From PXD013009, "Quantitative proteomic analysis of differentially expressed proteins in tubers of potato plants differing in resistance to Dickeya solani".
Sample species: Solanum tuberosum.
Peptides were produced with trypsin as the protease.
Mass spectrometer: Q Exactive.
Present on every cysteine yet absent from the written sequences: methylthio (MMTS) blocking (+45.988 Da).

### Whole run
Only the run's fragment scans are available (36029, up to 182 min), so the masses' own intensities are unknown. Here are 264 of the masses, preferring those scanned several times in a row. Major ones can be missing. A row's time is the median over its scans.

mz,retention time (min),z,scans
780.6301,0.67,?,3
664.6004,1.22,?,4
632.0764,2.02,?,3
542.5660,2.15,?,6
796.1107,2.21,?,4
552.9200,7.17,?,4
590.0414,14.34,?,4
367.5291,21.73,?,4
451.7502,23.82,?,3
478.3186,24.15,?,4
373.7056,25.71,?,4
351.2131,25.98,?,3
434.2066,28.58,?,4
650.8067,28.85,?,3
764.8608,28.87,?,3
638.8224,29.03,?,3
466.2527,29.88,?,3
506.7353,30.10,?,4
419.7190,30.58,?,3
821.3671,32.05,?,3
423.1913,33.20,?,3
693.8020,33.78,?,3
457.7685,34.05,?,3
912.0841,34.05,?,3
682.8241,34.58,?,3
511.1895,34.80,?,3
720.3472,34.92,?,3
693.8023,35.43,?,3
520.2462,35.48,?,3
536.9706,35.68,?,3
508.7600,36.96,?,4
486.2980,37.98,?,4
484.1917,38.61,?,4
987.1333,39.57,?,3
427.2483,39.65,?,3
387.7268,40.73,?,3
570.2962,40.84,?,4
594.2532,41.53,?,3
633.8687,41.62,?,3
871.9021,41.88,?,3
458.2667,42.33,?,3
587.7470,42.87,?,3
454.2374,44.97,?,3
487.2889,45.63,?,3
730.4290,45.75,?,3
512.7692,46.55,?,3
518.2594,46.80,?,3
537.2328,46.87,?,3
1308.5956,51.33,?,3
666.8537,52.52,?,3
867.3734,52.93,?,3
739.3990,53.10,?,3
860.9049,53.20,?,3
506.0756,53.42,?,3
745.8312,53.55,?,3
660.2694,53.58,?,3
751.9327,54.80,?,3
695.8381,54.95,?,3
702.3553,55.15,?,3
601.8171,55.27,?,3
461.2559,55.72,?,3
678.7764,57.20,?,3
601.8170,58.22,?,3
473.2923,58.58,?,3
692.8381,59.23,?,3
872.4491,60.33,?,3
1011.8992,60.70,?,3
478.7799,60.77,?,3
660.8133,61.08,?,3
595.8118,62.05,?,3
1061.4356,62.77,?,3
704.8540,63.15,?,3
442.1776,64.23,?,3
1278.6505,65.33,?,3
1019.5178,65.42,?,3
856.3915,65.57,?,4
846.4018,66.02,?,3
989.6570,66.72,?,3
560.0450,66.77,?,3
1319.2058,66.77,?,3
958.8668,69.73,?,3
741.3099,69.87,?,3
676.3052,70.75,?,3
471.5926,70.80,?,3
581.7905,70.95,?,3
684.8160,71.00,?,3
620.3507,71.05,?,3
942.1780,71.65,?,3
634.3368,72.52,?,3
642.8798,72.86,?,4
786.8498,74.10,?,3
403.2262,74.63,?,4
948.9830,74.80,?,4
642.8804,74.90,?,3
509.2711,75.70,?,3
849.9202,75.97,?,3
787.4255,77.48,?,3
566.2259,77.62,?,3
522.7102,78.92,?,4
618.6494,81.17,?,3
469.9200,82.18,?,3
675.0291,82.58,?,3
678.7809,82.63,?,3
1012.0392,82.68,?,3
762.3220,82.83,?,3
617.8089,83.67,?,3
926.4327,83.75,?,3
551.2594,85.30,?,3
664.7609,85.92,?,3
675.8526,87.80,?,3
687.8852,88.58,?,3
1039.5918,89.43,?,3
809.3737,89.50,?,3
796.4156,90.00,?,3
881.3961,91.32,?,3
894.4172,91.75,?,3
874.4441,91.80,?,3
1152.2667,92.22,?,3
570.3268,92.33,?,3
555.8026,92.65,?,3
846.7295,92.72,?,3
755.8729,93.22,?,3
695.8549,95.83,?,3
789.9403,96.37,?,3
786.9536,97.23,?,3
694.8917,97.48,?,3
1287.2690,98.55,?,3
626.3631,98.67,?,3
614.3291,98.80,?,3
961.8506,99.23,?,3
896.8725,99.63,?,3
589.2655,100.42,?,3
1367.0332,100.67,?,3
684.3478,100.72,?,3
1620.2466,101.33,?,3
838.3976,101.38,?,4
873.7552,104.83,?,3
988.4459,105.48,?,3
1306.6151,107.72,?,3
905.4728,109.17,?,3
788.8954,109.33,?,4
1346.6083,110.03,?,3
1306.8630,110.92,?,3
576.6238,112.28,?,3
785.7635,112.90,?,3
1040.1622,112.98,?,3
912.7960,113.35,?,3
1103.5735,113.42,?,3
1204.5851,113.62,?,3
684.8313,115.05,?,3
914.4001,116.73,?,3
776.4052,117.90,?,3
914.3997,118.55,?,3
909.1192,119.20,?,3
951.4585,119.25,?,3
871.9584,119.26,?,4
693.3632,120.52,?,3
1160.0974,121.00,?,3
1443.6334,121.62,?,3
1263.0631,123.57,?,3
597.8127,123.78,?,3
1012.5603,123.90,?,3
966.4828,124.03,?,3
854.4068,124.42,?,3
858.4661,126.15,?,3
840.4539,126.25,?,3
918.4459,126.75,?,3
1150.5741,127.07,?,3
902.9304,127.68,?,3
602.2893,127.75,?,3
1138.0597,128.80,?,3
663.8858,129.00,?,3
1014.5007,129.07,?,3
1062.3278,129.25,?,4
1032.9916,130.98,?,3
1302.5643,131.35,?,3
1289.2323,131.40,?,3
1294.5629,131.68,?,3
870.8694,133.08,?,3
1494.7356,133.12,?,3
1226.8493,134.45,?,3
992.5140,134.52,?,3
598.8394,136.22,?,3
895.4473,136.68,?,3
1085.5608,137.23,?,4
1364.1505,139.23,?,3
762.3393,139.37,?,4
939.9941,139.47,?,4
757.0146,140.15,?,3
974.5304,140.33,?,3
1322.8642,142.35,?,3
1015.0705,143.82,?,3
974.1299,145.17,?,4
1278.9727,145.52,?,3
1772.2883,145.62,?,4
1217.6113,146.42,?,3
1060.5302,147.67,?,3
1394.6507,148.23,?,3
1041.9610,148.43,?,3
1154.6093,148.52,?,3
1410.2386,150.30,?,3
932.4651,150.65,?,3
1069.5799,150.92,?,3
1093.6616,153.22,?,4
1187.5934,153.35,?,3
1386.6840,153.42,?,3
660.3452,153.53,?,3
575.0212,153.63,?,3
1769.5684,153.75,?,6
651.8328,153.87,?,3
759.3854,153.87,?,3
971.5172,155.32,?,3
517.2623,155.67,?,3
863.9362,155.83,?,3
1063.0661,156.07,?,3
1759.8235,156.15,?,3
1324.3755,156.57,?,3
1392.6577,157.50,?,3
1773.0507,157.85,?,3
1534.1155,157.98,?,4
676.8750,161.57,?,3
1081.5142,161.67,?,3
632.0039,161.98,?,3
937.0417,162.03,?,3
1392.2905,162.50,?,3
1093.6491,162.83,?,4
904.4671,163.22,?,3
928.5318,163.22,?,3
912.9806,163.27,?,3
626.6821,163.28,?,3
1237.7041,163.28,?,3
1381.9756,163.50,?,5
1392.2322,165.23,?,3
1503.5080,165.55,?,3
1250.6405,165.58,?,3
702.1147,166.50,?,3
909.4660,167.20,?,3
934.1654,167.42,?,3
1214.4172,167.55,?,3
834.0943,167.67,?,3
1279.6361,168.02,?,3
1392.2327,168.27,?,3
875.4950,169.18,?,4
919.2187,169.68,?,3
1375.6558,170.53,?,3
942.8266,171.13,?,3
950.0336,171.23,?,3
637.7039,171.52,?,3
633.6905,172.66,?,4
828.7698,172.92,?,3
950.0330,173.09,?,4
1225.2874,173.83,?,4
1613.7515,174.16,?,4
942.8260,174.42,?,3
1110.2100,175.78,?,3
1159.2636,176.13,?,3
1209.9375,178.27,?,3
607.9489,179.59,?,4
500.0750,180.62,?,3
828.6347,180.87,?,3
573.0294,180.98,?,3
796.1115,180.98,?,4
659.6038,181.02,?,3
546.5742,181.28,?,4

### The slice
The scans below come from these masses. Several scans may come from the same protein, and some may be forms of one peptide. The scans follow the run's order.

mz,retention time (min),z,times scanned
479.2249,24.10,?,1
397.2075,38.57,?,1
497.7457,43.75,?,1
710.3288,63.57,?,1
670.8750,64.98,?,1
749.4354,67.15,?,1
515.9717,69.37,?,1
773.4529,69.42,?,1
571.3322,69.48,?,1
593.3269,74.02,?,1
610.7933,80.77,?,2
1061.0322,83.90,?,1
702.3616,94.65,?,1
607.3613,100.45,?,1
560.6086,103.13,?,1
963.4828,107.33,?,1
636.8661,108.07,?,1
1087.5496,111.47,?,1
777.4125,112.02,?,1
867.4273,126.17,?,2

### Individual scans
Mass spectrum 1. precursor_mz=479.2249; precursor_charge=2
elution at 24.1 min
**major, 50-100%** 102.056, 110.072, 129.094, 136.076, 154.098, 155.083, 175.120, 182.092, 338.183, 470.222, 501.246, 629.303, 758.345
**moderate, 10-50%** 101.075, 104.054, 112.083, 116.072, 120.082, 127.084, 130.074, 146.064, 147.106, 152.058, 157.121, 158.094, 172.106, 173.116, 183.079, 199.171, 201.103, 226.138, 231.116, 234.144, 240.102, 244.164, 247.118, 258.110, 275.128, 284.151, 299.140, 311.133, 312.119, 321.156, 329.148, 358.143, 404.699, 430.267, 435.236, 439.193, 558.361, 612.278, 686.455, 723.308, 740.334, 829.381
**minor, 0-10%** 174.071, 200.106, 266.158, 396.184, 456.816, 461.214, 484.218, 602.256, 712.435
First choice: QAEQYYR (confident, 99%)
Peak labels: 102.056: Imm-E | 136.076: Imm-Y | 158.094: y1-NH3 | 172.106: a2 | 175.120: y1 | 182.092: b2-H2O | 183.079: b2-NH3 | 200.106: b2 | 258.110: int EQ | 311.133: b3-H2O | 312.119: b3-NH3 | 321.156: y2-NH3 | 329.148: b3 | 338.183: y2 | 439.193: b4-H2O | 470.222: precursor-H2O 2+ | 484.218: y3-NH3 | 501.246: y3 | 602.256: b5-H2O | 612.278: y4-NH3 | 629.303: y4 | 740.334: y5-H2O | 758.345: y5 | 829.381: y6

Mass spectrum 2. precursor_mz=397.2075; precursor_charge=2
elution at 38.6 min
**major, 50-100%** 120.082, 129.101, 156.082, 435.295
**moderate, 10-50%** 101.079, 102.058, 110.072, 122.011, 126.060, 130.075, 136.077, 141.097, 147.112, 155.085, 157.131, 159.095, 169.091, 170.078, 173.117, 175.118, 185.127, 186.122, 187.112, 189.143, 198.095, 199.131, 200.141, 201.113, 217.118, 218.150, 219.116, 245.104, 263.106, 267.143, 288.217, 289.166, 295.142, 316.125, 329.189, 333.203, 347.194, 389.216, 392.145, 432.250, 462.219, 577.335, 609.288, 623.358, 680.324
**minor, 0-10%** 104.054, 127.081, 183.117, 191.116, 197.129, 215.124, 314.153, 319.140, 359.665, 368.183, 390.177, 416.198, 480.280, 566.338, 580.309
First choice: LAFDEAK (probable, 95%)
Peak labels: 120.082: Imm-F | 129.101: y1-H2O | 147.112: y1 | 157.131: a2 | 185.127: b2 | 200.141: y2-H2O | 218.150: y2 | 347.194: y3 | 392.145: int FDE | 462.219: y4 | 609.288: y5 | 680.324: y6

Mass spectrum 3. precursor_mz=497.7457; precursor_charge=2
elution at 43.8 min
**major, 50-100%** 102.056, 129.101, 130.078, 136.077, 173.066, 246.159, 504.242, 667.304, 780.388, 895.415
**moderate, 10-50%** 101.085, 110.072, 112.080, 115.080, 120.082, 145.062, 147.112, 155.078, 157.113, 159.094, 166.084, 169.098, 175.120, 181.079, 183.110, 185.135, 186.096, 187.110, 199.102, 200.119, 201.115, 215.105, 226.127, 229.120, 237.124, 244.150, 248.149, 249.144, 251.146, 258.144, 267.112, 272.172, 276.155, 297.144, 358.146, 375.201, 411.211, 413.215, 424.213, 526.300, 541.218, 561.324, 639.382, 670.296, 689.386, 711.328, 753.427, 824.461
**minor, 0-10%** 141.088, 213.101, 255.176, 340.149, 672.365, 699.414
First choice: VDLYEEAR (confident, 99%)
Peak labels: 102.056: Imm-E | 136.077: Imm-Y | 175.120: y1 | 187.110: a2 | 215.105: b2 | 246.159: y2 | 375.201: y3 | 504.242: y4 | 667.304: y5 | 780.388: y6 | 895.415: y7

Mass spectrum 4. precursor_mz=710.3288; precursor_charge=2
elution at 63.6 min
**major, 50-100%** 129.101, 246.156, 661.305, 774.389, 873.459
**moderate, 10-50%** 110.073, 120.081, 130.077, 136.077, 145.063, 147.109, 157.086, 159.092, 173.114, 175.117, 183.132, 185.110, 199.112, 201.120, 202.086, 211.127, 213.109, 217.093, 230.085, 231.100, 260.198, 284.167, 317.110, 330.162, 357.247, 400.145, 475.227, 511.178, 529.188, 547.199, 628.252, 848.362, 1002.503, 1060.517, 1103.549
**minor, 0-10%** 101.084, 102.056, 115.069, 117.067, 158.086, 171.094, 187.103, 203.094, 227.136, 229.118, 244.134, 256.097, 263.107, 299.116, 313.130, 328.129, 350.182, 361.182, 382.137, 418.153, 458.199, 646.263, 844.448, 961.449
First choice: SGGDTEVLWNDAR (confident, 99%)
Peak labels: 102.056: Imm-E | 117.067: a2 | 145.063: b2 | 159.092: Imm-W | 175.117: y1 | 229.118: int EV | 246.156: y2 | 317.110: b4 | 361.182: y3 | 400.145: b5-H2O | 418.153: b5 | 458.199: y4-NH3 | 475.227: y4 | 529.188: b6-H2O | 547.199: b6 | 628.252: b7-H2O | 646.263: b7 | 661.305: y5 | 774.389: y6 | 873.459: y7 | 1002.503: y8 | 1103.549: y9
Likely interfering peptide: KSSDSDIDIVPLK, charge 2, m/z 708.88; its peaks: 260.198: y2 | 357.247: y3 | 848.362: b8 | 961.449: b9 | 1060.517: b10

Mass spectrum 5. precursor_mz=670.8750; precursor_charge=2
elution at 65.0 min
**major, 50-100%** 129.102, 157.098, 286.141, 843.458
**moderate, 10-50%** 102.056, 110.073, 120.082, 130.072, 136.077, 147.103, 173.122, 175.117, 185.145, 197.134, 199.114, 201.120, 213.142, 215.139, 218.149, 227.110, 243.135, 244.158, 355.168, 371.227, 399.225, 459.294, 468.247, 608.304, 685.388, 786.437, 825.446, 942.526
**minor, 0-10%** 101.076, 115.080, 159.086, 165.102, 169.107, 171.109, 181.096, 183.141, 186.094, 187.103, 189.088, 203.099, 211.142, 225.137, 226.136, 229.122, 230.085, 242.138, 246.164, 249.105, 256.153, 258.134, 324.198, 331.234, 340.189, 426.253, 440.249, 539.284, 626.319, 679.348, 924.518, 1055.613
First choice: GVELVGTPEQIAK (confident, 99%)
Peak labels: 102.056: Imm-E | 129.102: a2 | 157.098: b2 | 215.139: int EL-CO | 218.149: y2 | 243.135: int EL | 286.141: b3 | 331.234: y3 | 371.227: a4 | 399.225: b4 | 459.294: y4 | 468.247: int PEQI | 539.284: int PEQIA | 685.388: y6 | 786.437: y7 | 825.446: y8-H2O | 843.458: y8 | 924.518: y9-H2O | 942.526: y9 | 1055.613: y10

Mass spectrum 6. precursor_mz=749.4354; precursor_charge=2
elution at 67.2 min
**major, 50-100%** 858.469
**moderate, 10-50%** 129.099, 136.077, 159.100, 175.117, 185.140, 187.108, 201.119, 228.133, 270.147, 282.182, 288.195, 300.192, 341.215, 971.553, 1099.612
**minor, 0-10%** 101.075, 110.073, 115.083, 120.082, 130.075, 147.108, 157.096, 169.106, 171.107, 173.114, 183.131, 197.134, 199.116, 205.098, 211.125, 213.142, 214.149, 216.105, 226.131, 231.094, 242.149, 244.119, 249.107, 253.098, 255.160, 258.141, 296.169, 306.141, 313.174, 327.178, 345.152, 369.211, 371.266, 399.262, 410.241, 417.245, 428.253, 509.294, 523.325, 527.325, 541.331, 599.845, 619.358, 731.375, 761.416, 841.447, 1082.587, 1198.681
First choice: VSLVQIPSKEELR (confident, 99%)
Peak labels: 175.117: y1 | 187.108: b2 | 228.133: int VQ | 242.149: int QI | 282.182: b3-H2O | 300.192: b3 | 371.266: a4 | 399.262: b4 | 417.245: y3 | 428.253: int SLVQ | 599.845: y10 2+ | 761.416: y6 | 841.447: y7-NH3 | 858.469: y7 | 971.553: y8 | 1082.587: y9-NH3 | 1099.612: y9 | 1198.681: y10

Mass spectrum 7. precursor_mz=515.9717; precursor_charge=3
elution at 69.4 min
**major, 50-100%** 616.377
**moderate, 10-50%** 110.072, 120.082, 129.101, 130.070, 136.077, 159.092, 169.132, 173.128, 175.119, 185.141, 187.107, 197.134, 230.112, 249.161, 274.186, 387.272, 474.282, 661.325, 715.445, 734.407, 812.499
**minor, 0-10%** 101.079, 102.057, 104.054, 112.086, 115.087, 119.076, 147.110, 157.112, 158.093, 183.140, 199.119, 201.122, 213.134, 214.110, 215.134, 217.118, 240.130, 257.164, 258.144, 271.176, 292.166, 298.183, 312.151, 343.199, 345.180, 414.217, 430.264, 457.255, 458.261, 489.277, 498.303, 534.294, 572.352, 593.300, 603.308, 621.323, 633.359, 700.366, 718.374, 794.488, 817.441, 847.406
First choice: LYKESIPVTQLVR (confident, 99%)
Peak labels: 112.086: Imm-R-NH3 | 136.077: Imm-Y | 158.093: y1-NH3 | 173.128: int SI-CO | 175.119: y1 | 201.122: int SI | 230.112: int TQ | 249.161: a2 | 257.164: y2-NH3 | 258.144: int KE | 274.186: y2 | 292.166: int YK | 343.199: int TQL | 387.272: y3 | 457.255: b8-NH3 2+ | 458.261: int KESI | 498.303: y4-NH3 | 534.294: b4 | 603.308: b5-H2O | 616.377: y5 | 621.323: b5 | 715.445: y6 | 734.407: b6 | 794.488: y7-H2O | 812.499: y7

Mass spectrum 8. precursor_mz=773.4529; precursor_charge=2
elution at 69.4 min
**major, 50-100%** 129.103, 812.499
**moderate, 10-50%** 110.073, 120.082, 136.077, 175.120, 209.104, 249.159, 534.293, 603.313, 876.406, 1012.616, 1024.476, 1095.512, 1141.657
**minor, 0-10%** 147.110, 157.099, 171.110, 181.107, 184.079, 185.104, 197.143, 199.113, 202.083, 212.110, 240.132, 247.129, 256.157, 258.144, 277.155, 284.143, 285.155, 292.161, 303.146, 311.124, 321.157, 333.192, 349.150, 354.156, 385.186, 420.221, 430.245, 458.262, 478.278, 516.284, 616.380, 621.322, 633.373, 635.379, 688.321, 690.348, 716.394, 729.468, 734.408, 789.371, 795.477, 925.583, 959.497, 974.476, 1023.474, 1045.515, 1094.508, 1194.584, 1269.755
Same neutral mass as scan 7, at another charge and at about the same time. Recurring here: that scan's b4, b5, b6, y1, y5 and y7.
First choice: LYKESIPVTQLVR (confident, 99%)
Peak labels: 136.077: Imm-Y | 175.120: y1 | 240.132: int KE-H2O | 249.159: a2 | 258.144: int KE | 277.155: b2 | 458.262: int KESI | 534.293: b4 | 603.313: b5-H2O | 616.380: y5 | 621.322: b5 | 635.379: y11 2+ | 716.394: b6-H2O | 734.408: b6 | 795.477: y7-NH3 | 812.499: y7 | 925.583: y8 | 1012.616: y9 | 1141.657: y10 | 1269.755: y11

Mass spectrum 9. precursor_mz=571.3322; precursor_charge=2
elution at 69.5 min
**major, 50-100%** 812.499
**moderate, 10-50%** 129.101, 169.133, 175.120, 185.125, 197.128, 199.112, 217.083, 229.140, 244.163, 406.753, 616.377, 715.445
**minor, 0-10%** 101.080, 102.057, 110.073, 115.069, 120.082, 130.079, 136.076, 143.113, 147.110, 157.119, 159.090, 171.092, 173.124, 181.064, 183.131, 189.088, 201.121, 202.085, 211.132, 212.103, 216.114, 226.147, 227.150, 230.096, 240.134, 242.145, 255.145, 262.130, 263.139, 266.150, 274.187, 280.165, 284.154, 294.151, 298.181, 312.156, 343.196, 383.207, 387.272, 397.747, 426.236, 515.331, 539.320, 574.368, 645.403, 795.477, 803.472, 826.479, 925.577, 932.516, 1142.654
Relative to scan 8, the neutral mass is about 404.24 Da lighter. Recurring here: that scan's y1, y5, y7 and y8. Shifted by that mass: that scan's b5 to 217.083 (b2 here).
First choice: ESIPVTQLVR (confident, 99%)
Peak labels: 169.133: int PV-CO | 175.120: y1 | 189.088: a2 | 197.128: int PV | 217.083: b2 | 274.187: y2 | 312.156: b3-H2O | 343.196: int TQL | 387.272: y3 | 397.747: y7-H2O 2+ | 406.753: y7 2+ | 426.236: int PVTQ | 515.331: y4 | 539.320: int PVTQL | 616.377: y5 | 715.445: y6 | 795.477: y7-NH3 | 812.499: y7 | 925.577: y8

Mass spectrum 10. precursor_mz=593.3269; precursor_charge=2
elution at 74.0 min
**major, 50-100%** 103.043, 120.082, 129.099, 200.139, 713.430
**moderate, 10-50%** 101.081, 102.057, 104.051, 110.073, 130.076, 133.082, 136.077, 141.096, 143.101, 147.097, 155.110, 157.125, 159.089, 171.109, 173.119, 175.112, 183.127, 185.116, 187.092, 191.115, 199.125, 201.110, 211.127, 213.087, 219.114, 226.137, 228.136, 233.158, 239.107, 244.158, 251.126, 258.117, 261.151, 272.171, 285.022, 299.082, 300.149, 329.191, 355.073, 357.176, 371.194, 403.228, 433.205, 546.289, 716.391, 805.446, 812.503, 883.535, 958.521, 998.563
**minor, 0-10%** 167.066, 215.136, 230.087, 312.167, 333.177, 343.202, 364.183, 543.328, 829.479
First choice: NIEIGIIGNDK (confident, 99%)
Peak labels: 102.057: Imm-E | 200.139: a2 | 228.136: b2 | 357.176: b3 | 433.205: y4 | 546.289: y5 | 716.391: y7 | 829.479: y8 | 958.521: y9
Likely interfering peptide: LADAVGLTLGPR, charge 2, m/z 591.84; its peaks: 272.171: y2 | 329.191: y3 | 371.194: b4 | 543.328: y5 | 713.430: y7 | 812.503: y8 | 883.535: y9 | 998.563: y10

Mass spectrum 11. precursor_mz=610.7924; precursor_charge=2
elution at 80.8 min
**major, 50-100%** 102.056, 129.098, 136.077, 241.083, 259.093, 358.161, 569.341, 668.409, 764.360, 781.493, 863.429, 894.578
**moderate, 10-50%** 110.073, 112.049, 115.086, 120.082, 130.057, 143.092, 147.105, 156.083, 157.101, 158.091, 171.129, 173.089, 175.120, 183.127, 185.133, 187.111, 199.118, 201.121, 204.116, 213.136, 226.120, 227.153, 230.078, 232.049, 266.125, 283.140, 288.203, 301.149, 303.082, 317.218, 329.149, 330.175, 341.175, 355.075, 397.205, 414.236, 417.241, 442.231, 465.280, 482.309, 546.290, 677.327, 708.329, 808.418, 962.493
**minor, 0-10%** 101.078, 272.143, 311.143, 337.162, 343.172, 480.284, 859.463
First choice: [Acetyl]-SEVVSMEEIR (confident, 99%)
Peak labels: 102.056: a1 | 158.091: y1-NH3 | 175.120: y1 | 241.083: b2-H2O | 259.093: b2 | 288.203: y2 | 358.161: b3 | 417.241: y3 | 546.290: y4 | 677.327: y5 | 764.360: y6 | 863.429: y7 | 962.493: y8

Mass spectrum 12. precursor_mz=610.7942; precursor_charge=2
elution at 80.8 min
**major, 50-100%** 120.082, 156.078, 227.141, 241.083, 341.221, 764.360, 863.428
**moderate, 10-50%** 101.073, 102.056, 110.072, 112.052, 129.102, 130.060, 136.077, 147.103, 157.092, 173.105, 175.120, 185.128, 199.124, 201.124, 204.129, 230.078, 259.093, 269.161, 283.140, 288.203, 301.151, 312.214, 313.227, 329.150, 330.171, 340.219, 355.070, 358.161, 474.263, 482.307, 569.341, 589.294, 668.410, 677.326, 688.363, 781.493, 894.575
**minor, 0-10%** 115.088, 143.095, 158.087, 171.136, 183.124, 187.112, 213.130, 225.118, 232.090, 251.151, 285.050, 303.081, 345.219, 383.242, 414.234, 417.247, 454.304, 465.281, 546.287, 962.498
The same precursor as scan 11 and at about the same time. Recurring here: that scan's y1, y2, y3, y4, y5, y6, y7 and y8.
First choice: [Acetyl]-SEVVSMEEIR (confident, 99%)
Peak labels: 102.056: a1 | 175.120: y1 | 241.083: b2-H2O | 259.093: b2 | 288.203: y2 | 330.171: a3 | 358.161: b3 | 417.247: y3 | 546.287: y4 | 677.326: y5 | 764.360: y6 | 863.428: y7 | 962.498: y8

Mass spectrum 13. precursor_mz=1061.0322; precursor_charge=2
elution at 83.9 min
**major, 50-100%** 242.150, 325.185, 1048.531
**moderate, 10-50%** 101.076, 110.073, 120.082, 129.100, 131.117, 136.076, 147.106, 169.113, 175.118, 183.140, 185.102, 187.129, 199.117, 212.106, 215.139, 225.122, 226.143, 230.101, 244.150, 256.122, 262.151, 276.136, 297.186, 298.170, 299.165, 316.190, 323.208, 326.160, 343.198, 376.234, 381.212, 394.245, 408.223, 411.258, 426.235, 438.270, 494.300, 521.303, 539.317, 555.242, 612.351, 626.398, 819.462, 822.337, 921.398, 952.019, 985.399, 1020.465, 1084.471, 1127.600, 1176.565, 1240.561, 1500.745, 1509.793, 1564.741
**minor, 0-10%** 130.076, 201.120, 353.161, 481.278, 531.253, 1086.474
First choice: IQTLTPNIGVVYSGM[Oxidation]GPDSR (confident, 99%)
Peak labels: 136.076: Imm-Y | 175.118: y1 | 225.122: b2-NH3 | 242.150: b2 | 262.151: y2 | 325.185: b3-H2O | 343.198: b3 | 426.235: int LTPN | 438.270: b4-H2O | 481.278: int PNIGV | 531.253: y5 | 539.317: b5-H2O | 822.337: y8 | 985.399: y9 | 1084.471: y10 | 1176.565: y12-CH4SO | 1240.561: y12 | 1500.745: y15-CH4SO | 1564.741: y15

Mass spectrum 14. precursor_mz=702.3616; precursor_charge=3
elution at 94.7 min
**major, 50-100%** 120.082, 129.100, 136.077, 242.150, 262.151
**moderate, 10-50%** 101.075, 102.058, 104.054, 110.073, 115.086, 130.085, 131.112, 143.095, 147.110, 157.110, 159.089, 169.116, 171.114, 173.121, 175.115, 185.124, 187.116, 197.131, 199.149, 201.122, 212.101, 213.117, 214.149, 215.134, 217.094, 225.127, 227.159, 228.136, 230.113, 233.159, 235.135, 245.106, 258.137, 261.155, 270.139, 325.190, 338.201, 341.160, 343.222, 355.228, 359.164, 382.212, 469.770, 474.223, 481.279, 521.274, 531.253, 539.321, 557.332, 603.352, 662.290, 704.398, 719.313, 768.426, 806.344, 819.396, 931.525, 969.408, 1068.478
Relative to scan 13, the neutral mass is about 15.99 Da lighter. Shared peaks include that scan's b2, y2 and y5. Moved by the same mass: that scan's y8 to 806.344, y9 to 969.408, y10 to 1068.478.
First choice: IQTLTPNIGVVYSGMGPDSR (confident, 99%)
Peak labels: 104.054: Imm-M | 136.077: Imm-Y | 157.110: y1-H2O | 225.127: b2-NH3 | 242.150: b2 | 262.151: y2 | 325.190: b3-H2O | 359.164: y3-H2O | 382.212: int PNIG | 481.279: int PNIGV | 531.253: y5 | 539.321: b5-H2O | 557.332: b5 | 662.290: y6 | 719.313: y7 | 768.426: b7 | 806.344: y8 | 969.408: y9 | 1068.478: y10

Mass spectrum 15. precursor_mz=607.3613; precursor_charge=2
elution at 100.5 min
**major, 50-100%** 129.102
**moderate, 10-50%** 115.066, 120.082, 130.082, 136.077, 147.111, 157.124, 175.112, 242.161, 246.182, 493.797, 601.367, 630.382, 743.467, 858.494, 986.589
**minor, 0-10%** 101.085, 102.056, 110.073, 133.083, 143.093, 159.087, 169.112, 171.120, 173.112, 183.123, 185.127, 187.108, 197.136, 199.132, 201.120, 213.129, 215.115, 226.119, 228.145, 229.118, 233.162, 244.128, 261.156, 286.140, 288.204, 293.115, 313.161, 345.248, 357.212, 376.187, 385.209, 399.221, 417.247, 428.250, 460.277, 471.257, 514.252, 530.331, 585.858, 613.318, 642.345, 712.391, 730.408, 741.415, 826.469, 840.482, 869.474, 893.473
First choice: VEKNLELQIK (probable, 85%)
Peak labels: 102.056: Imm-E | 129.102: y1-H2O | 147.111: y1 | 201.120: a2 | 229.118: b2 | 357.212: b3 | 471.257: b4 | 630.382: y5 | 743.467: y6 | 826.469: b7 | 840.482: y7-NH3

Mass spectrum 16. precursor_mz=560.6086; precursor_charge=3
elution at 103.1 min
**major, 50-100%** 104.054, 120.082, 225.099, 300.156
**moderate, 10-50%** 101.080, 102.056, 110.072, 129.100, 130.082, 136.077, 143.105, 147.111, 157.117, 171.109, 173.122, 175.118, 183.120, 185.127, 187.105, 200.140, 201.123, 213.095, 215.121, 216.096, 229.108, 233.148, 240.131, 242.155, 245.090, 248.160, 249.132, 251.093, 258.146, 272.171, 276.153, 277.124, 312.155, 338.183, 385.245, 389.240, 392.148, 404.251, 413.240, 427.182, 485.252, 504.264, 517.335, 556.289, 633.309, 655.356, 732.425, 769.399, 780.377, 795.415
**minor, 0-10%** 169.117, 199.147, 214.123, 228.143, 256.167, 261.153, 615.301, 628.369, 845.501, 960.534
First choice: SHIFAVNMFEDIEK (confident, 99%)
Peak labels: 102.056: Imm-E | 104.054: Imm-M | 110.072: Imm-H | 120.082: Imm-F | 147.111: y1 | 225.099: b2 | 258.146: y2-H2O | 276.153: y2 | 338.183: b3 | 389.240: y3 | 392.148: int FED | 485.252: b4 | 504.264: y4 | 556.289: b5 | 615.301: y5-H2O | 633.309: y5 | 655.356: b6 | 769.399: b7 | 780.377: y6

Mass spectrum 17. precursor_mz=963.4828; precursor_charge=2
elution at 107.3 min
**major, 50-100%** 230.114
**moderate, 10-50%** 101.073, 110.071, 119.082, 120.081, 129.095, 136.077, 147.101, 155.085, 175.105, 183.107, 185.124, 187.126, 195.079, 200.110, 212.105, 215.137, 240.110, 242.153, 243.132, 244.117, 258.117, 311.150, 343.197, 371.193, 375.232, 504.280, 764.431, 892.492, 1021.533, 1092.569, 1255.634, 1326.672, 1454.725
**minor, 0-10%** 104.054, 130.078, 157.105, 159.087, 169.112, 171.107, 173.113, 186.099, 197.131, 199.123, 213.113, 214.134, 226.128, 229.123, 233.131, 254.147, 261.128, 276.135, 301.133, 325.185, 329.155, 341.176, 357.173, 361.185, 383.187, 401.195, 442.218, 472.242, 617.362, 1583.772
First choice: TQLEQAYAEQFLETVR (confident, 99%)
Peak labels: 120.081: Imm-F | 136.077: Imm-Y | 212.105: b2-H2O | 230.114: b2 | 243.132: int LE | 276.135: int QF | 325.185: b3-H2O | 343.197: b3 | 371.193: int QLE | 375.232: y3 | 472.242: b4 | 504.280: y4 | 617.362: y5 | 764.431: y6 | 892.492: y7 | 1021.533: y8 | 1092.569: y9 | 1255.634: y10 | 1326.672: y11 | 1454.725: y12 | 1583.772: y13

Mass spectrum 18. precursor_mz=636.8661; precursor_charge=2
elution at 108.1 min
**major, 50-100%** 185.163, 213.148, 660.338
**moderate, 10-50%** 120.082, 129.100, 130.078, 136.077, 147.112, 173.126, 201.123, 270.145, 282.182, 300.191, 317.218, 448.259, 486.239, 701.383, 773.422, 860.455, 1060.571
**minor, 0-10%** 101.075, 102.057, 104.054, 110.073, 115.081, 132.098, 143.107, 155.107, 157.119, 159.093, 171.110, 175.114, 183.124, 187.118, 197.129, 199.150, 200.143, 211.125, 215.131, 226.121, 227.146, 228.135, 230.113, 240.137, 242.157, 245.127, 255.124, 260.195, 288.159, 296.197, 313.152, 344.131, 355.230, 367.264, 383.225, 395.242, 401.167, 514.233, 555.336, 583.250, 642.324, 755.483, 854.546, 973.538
First choice: VLSISLPDMGLK (confident, 99%)
Peak labels: 104.054: Imm-M | 147.112: y1 | 173.126: int LS-CO | 185.163: a2 | 201.123: int LS | 260.195: y2 | 282.182: b3-H2O | 300.191: b3 | 317.218: y3 | 448.259: y4 | 514.233: int PDMGL | 642.324: y6-H2O | 660.338: y6 | 773.422: y7 | 860.455: y8 | 973.538: y9 | 1060.571: y10

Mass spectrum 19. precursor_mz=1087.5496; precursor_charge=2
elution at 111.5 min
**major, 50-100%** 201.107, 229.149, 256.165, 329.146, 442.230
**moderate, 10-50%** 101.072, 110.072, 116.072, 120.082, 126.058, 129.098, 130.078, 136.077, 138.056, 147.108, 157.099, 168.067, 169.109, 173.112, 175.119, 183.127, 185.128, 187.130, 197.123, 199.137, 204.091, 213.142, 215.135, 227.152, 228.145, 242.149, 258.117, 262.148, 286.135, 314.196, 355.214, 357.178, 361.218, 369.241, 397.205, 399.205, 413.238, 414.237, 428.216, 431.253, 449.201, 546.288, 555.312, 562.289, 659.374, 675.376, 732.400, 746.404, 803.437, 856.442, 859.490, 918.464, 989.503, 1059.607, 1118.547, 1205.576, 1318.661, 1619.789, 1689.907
First choice: AEQLISDVLSEADAGGSGIVSR (confident, 99%)
Peak labels: 101.072: Imm-Q | 175.119: y1 | 262.148: y2 | 329.146: b3 | 361.218: y3 | 414.237: a4 | 442.230: b4 | 555.312: b5 | 675.376: y7 | 732.400: y8 | 803.437: y9 | 856.442: b8 | 918.464: y10 | 989.503: y11 | 1118.547: y12 | 1205.576: y13 | 1318.661: y14 | 1619.789: y17

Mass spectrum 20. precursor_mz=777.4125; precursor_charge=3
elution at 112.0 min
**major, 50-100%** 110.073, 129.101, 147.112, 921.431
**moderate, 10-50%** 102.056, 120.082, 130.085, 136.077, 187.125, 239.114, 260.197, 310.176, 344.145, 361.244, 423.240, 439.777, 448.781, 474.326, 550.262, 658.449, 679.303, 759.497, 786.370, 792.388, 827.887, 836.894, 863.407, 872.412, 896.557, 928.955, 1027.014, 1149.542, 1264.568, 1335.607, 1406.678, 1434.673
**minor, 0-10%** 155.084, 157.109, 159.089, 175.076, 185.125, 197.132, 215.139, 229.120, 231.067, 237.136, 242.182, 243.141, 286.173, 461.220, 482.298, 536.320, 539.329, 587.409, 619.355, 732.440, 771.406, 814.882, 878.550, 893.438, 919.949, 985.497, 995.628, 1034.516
First choice: RYTEELELDDAVHTAILTLK (confident, 99%)
Peak labels: 102.056: Imm-E | 110.073: Imm-H | 129.101: y1-H2O | 130.085: y1-NH3 | 136.077: Imm-Y | 147.112: y1 | 215.139: int LT | 229.120: int LD | 237.136: int VH | 239.114: int HT | 260.197: y2 | 344.145: int LDD | 361.244: y3 | 439.777: y8-H2O 2+ | 448.781: y8 2+ | 461.220: b7 2+ | 474.326: y4 | 550.262: b4 | 587.409: y5 | 658.449: y6 | 679.303: b5 | 759.497: y7 | 771.406: precursor-H2O 3+ | 786.370: b13 2+ | 792.388: b6 | 827.887: b14-H2O 2+ | 836.894: b14 2+ | 863.407: b15-H2O 2+ | 872.412: b15 2+ | 878.550: y8-H2O | 893.438: a7 | 896.557: y8 | 919.949: b16-H2O 2+ | 921.431: b7 | 928.955: b16 2+ | 985.497: b17 2+ | 995.628: y9 | 1027.014: b18-H2O 2+ | 1034.516: b8 | 1149.542: b9 | 1264.568: b10 | 1335.607: b11 | 1406.678: a12 | 1434.673: b12

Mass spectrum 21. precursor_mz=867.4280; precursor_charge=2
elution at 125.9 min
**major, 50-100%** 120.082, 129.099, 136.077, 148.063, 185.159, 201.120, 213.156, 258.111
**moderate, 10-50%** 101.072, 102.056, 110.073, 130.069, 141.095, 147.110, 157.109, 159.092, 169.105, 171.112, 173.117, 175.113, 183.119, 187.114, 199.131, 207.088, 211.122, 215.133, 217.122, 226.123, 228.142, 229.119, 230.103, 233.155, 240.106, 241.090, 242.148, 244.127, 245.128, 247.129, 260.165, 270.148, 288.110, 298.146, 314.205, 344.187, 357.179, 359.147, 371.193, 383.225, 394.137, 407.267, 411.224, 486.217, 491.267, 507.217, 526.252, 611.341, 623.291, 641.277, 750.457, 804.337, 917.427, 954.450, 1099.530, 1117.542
First choice: VLTPAEIDDYLQEVE (probable, 90%)
Peak labels: 101.072: Imm-Q | 102.056: Imm-E | 136.077: Imm-Y | 148.063: y1 | 213.156: b2 | 229.119: y2-H2O | 247.129: y2 | 314.205: b3 | 357.179: int QEV | 371.193: int LQE | 411.224: int PAEI | 486.217: y4-H2O | 526.252: int PAEID | 611.341: b6 | 641.277: int PAEIDD | 1099.530: b10-H2O | 1117.542: b10

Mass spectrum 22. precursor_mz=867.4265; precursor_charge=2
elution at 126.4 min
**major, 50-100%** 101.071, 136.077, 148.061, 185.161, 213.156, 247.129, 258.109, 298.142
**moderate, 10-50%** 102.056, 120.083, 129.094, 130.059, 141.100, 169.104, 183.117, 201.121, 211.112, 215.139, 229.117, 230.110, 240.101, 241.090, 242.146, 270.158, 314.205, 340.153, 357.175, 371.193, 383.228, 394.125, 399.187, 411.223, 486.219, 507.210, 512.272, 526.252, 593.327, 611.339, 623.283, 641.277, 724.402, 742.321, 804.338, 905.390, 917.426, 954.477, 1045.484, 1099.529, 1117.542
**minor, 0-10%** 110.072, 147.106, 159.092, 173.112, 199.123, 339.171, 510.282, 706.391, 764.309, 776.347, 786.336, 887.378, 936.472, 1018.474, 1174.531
Same precursor as scan 21. The peaks in common include scan 21's b2, b3, b6, b10, y1 and y2.
First choice: VLTPAEIDDYLQEVE (probable, 95%)
Peak labels: 101.071: Imm-Q | 102.056: Imm-E | 136.077: Imm-Y | 148.061: y1 | 213.156: b2 | 229.117: y2-H2O | 247.129: y2 | 314.205: b3 | 357.175: int QEV | 371.193: int LQE | 383.228: int LTPA | 394.125: int DDY | 399.187: int TPAE | 411.223: int PAEI | 486.219: y4-H2O | 507.210: int IDDY | 526.252: int PAEID | 593.327: b6-H2O | 611.339: b6 | 641.277: int PAEIDD | 936.472: b9-H2O | 954.477: b9 | 1099.529: b10-H2O | 1117.542: b10

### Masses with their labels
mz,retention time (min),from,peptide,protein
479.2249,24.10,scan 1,QAEQYYR,Proteasome subunit alpha type (Q38M52)
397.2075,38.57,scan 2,LAFDEAK,Uncharacterized protein (A0ABQ7V473)
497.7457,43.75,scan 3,VDLYEEAR,aspartate carbamoyltransferase (A0ABQ7W583)
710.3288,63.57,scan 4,SGGDTEVLWNDAR,Eukaryotic translation initiation factor 3 subunit B (A0ABQ7WQZ9)
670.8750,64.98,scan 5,GVELVGTPEQIAK,K Homology domain-containing protein (A0ABQ7U5I0)
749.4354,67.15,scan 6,VSLVQIPSKEELR,Eukaryotic translation initiation factor 3 subunit B (A0ABQ7WQZ9)
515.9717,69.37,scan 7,LYKESIPVTQLVR,Proteasome subunit alpha type (Q38M52)
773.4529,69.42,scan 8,LYKESIPVTQLVR,Proteasome subunit alpha type (Q38M52)
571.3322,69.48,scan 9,ESIPVTQLVR,Proteasome subunit alpha type (Q38M52)
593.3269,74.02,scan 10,NIEIGIIGNDK,Proteasome subunit alpha type (Q38M52)
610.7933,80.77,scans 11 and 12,[Acetyl]-SEVVSMEEIR,Eukaryotic translation initiation factor 3 subunit B (A0ABQ7WQZ9)
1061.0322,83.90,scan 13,IQTLTPNIGVVYSGM[Oxidation]GPDSR,Proteasome subunit alpha type (Q38M52)
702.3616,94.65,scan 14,IQTLTPNIGVVYSGMGPDSR,Proteasome subunit alpha type (Q38M52)
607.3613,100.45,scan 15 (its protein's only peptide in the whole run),VEKNLELQIK,Uncharacterized protein (A0ABQ7V754) (rests on one peptide)
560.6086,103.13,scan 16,SHIFAVNMFEDIEK,Eukaryotic translation initiation factor 3 subunit B (A0ABQ7WQZ9)
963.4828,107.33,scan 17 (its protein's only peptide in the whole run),TQLEQAYAEQFLETVR,Mitochondrial import inner membrane translocase subunit (M1AVU8) (rests on one peptide)
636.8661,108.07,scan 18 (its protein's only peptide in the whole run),VLSISLPDMGLK,Protein kinase domain-containing protein (A0ABQ7UNX6) (rests on one peptide)
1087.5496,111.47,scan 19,AEQLISDVLSEADAGGSGIVSR,K Homology domain-containing protein (A0ABQ7U5I0)
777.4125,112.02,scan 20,RYTEELELDDAVHTAILTLK,Proteasome subunit alpha type (Q38M52)
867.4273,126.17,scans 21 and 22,VLTPAEIDDYLQEVE,Proteasome subunit alpha type (Q38M52)

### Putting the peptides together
- Scans 1, 7, 8, 9, 10, 13, 14, 20, 21 and 22: 7 peptides of Proteasome subunit alpha type (LOC102577817, Q38M52). These scans cover residues 65-84, 93-112, 177-196, 207-217 and 221-235 of its 235 residues.
- Scans 4, 6, 11, 12 and 16: 4 peptides of Eukaryotic translation initiation factor 3 subunit B (KY290_002086, A0ABQ7WQZ9). These scans cover residues 2-11, 137-150, 189-201 and 390-402 of its 717 residues.
- Scans 5 and 19: 2 peptides of K Homology domain-containing protein (KY290_033958, A0ABQ7U5I0). These scans cover residues 157-191 of its 650 residues.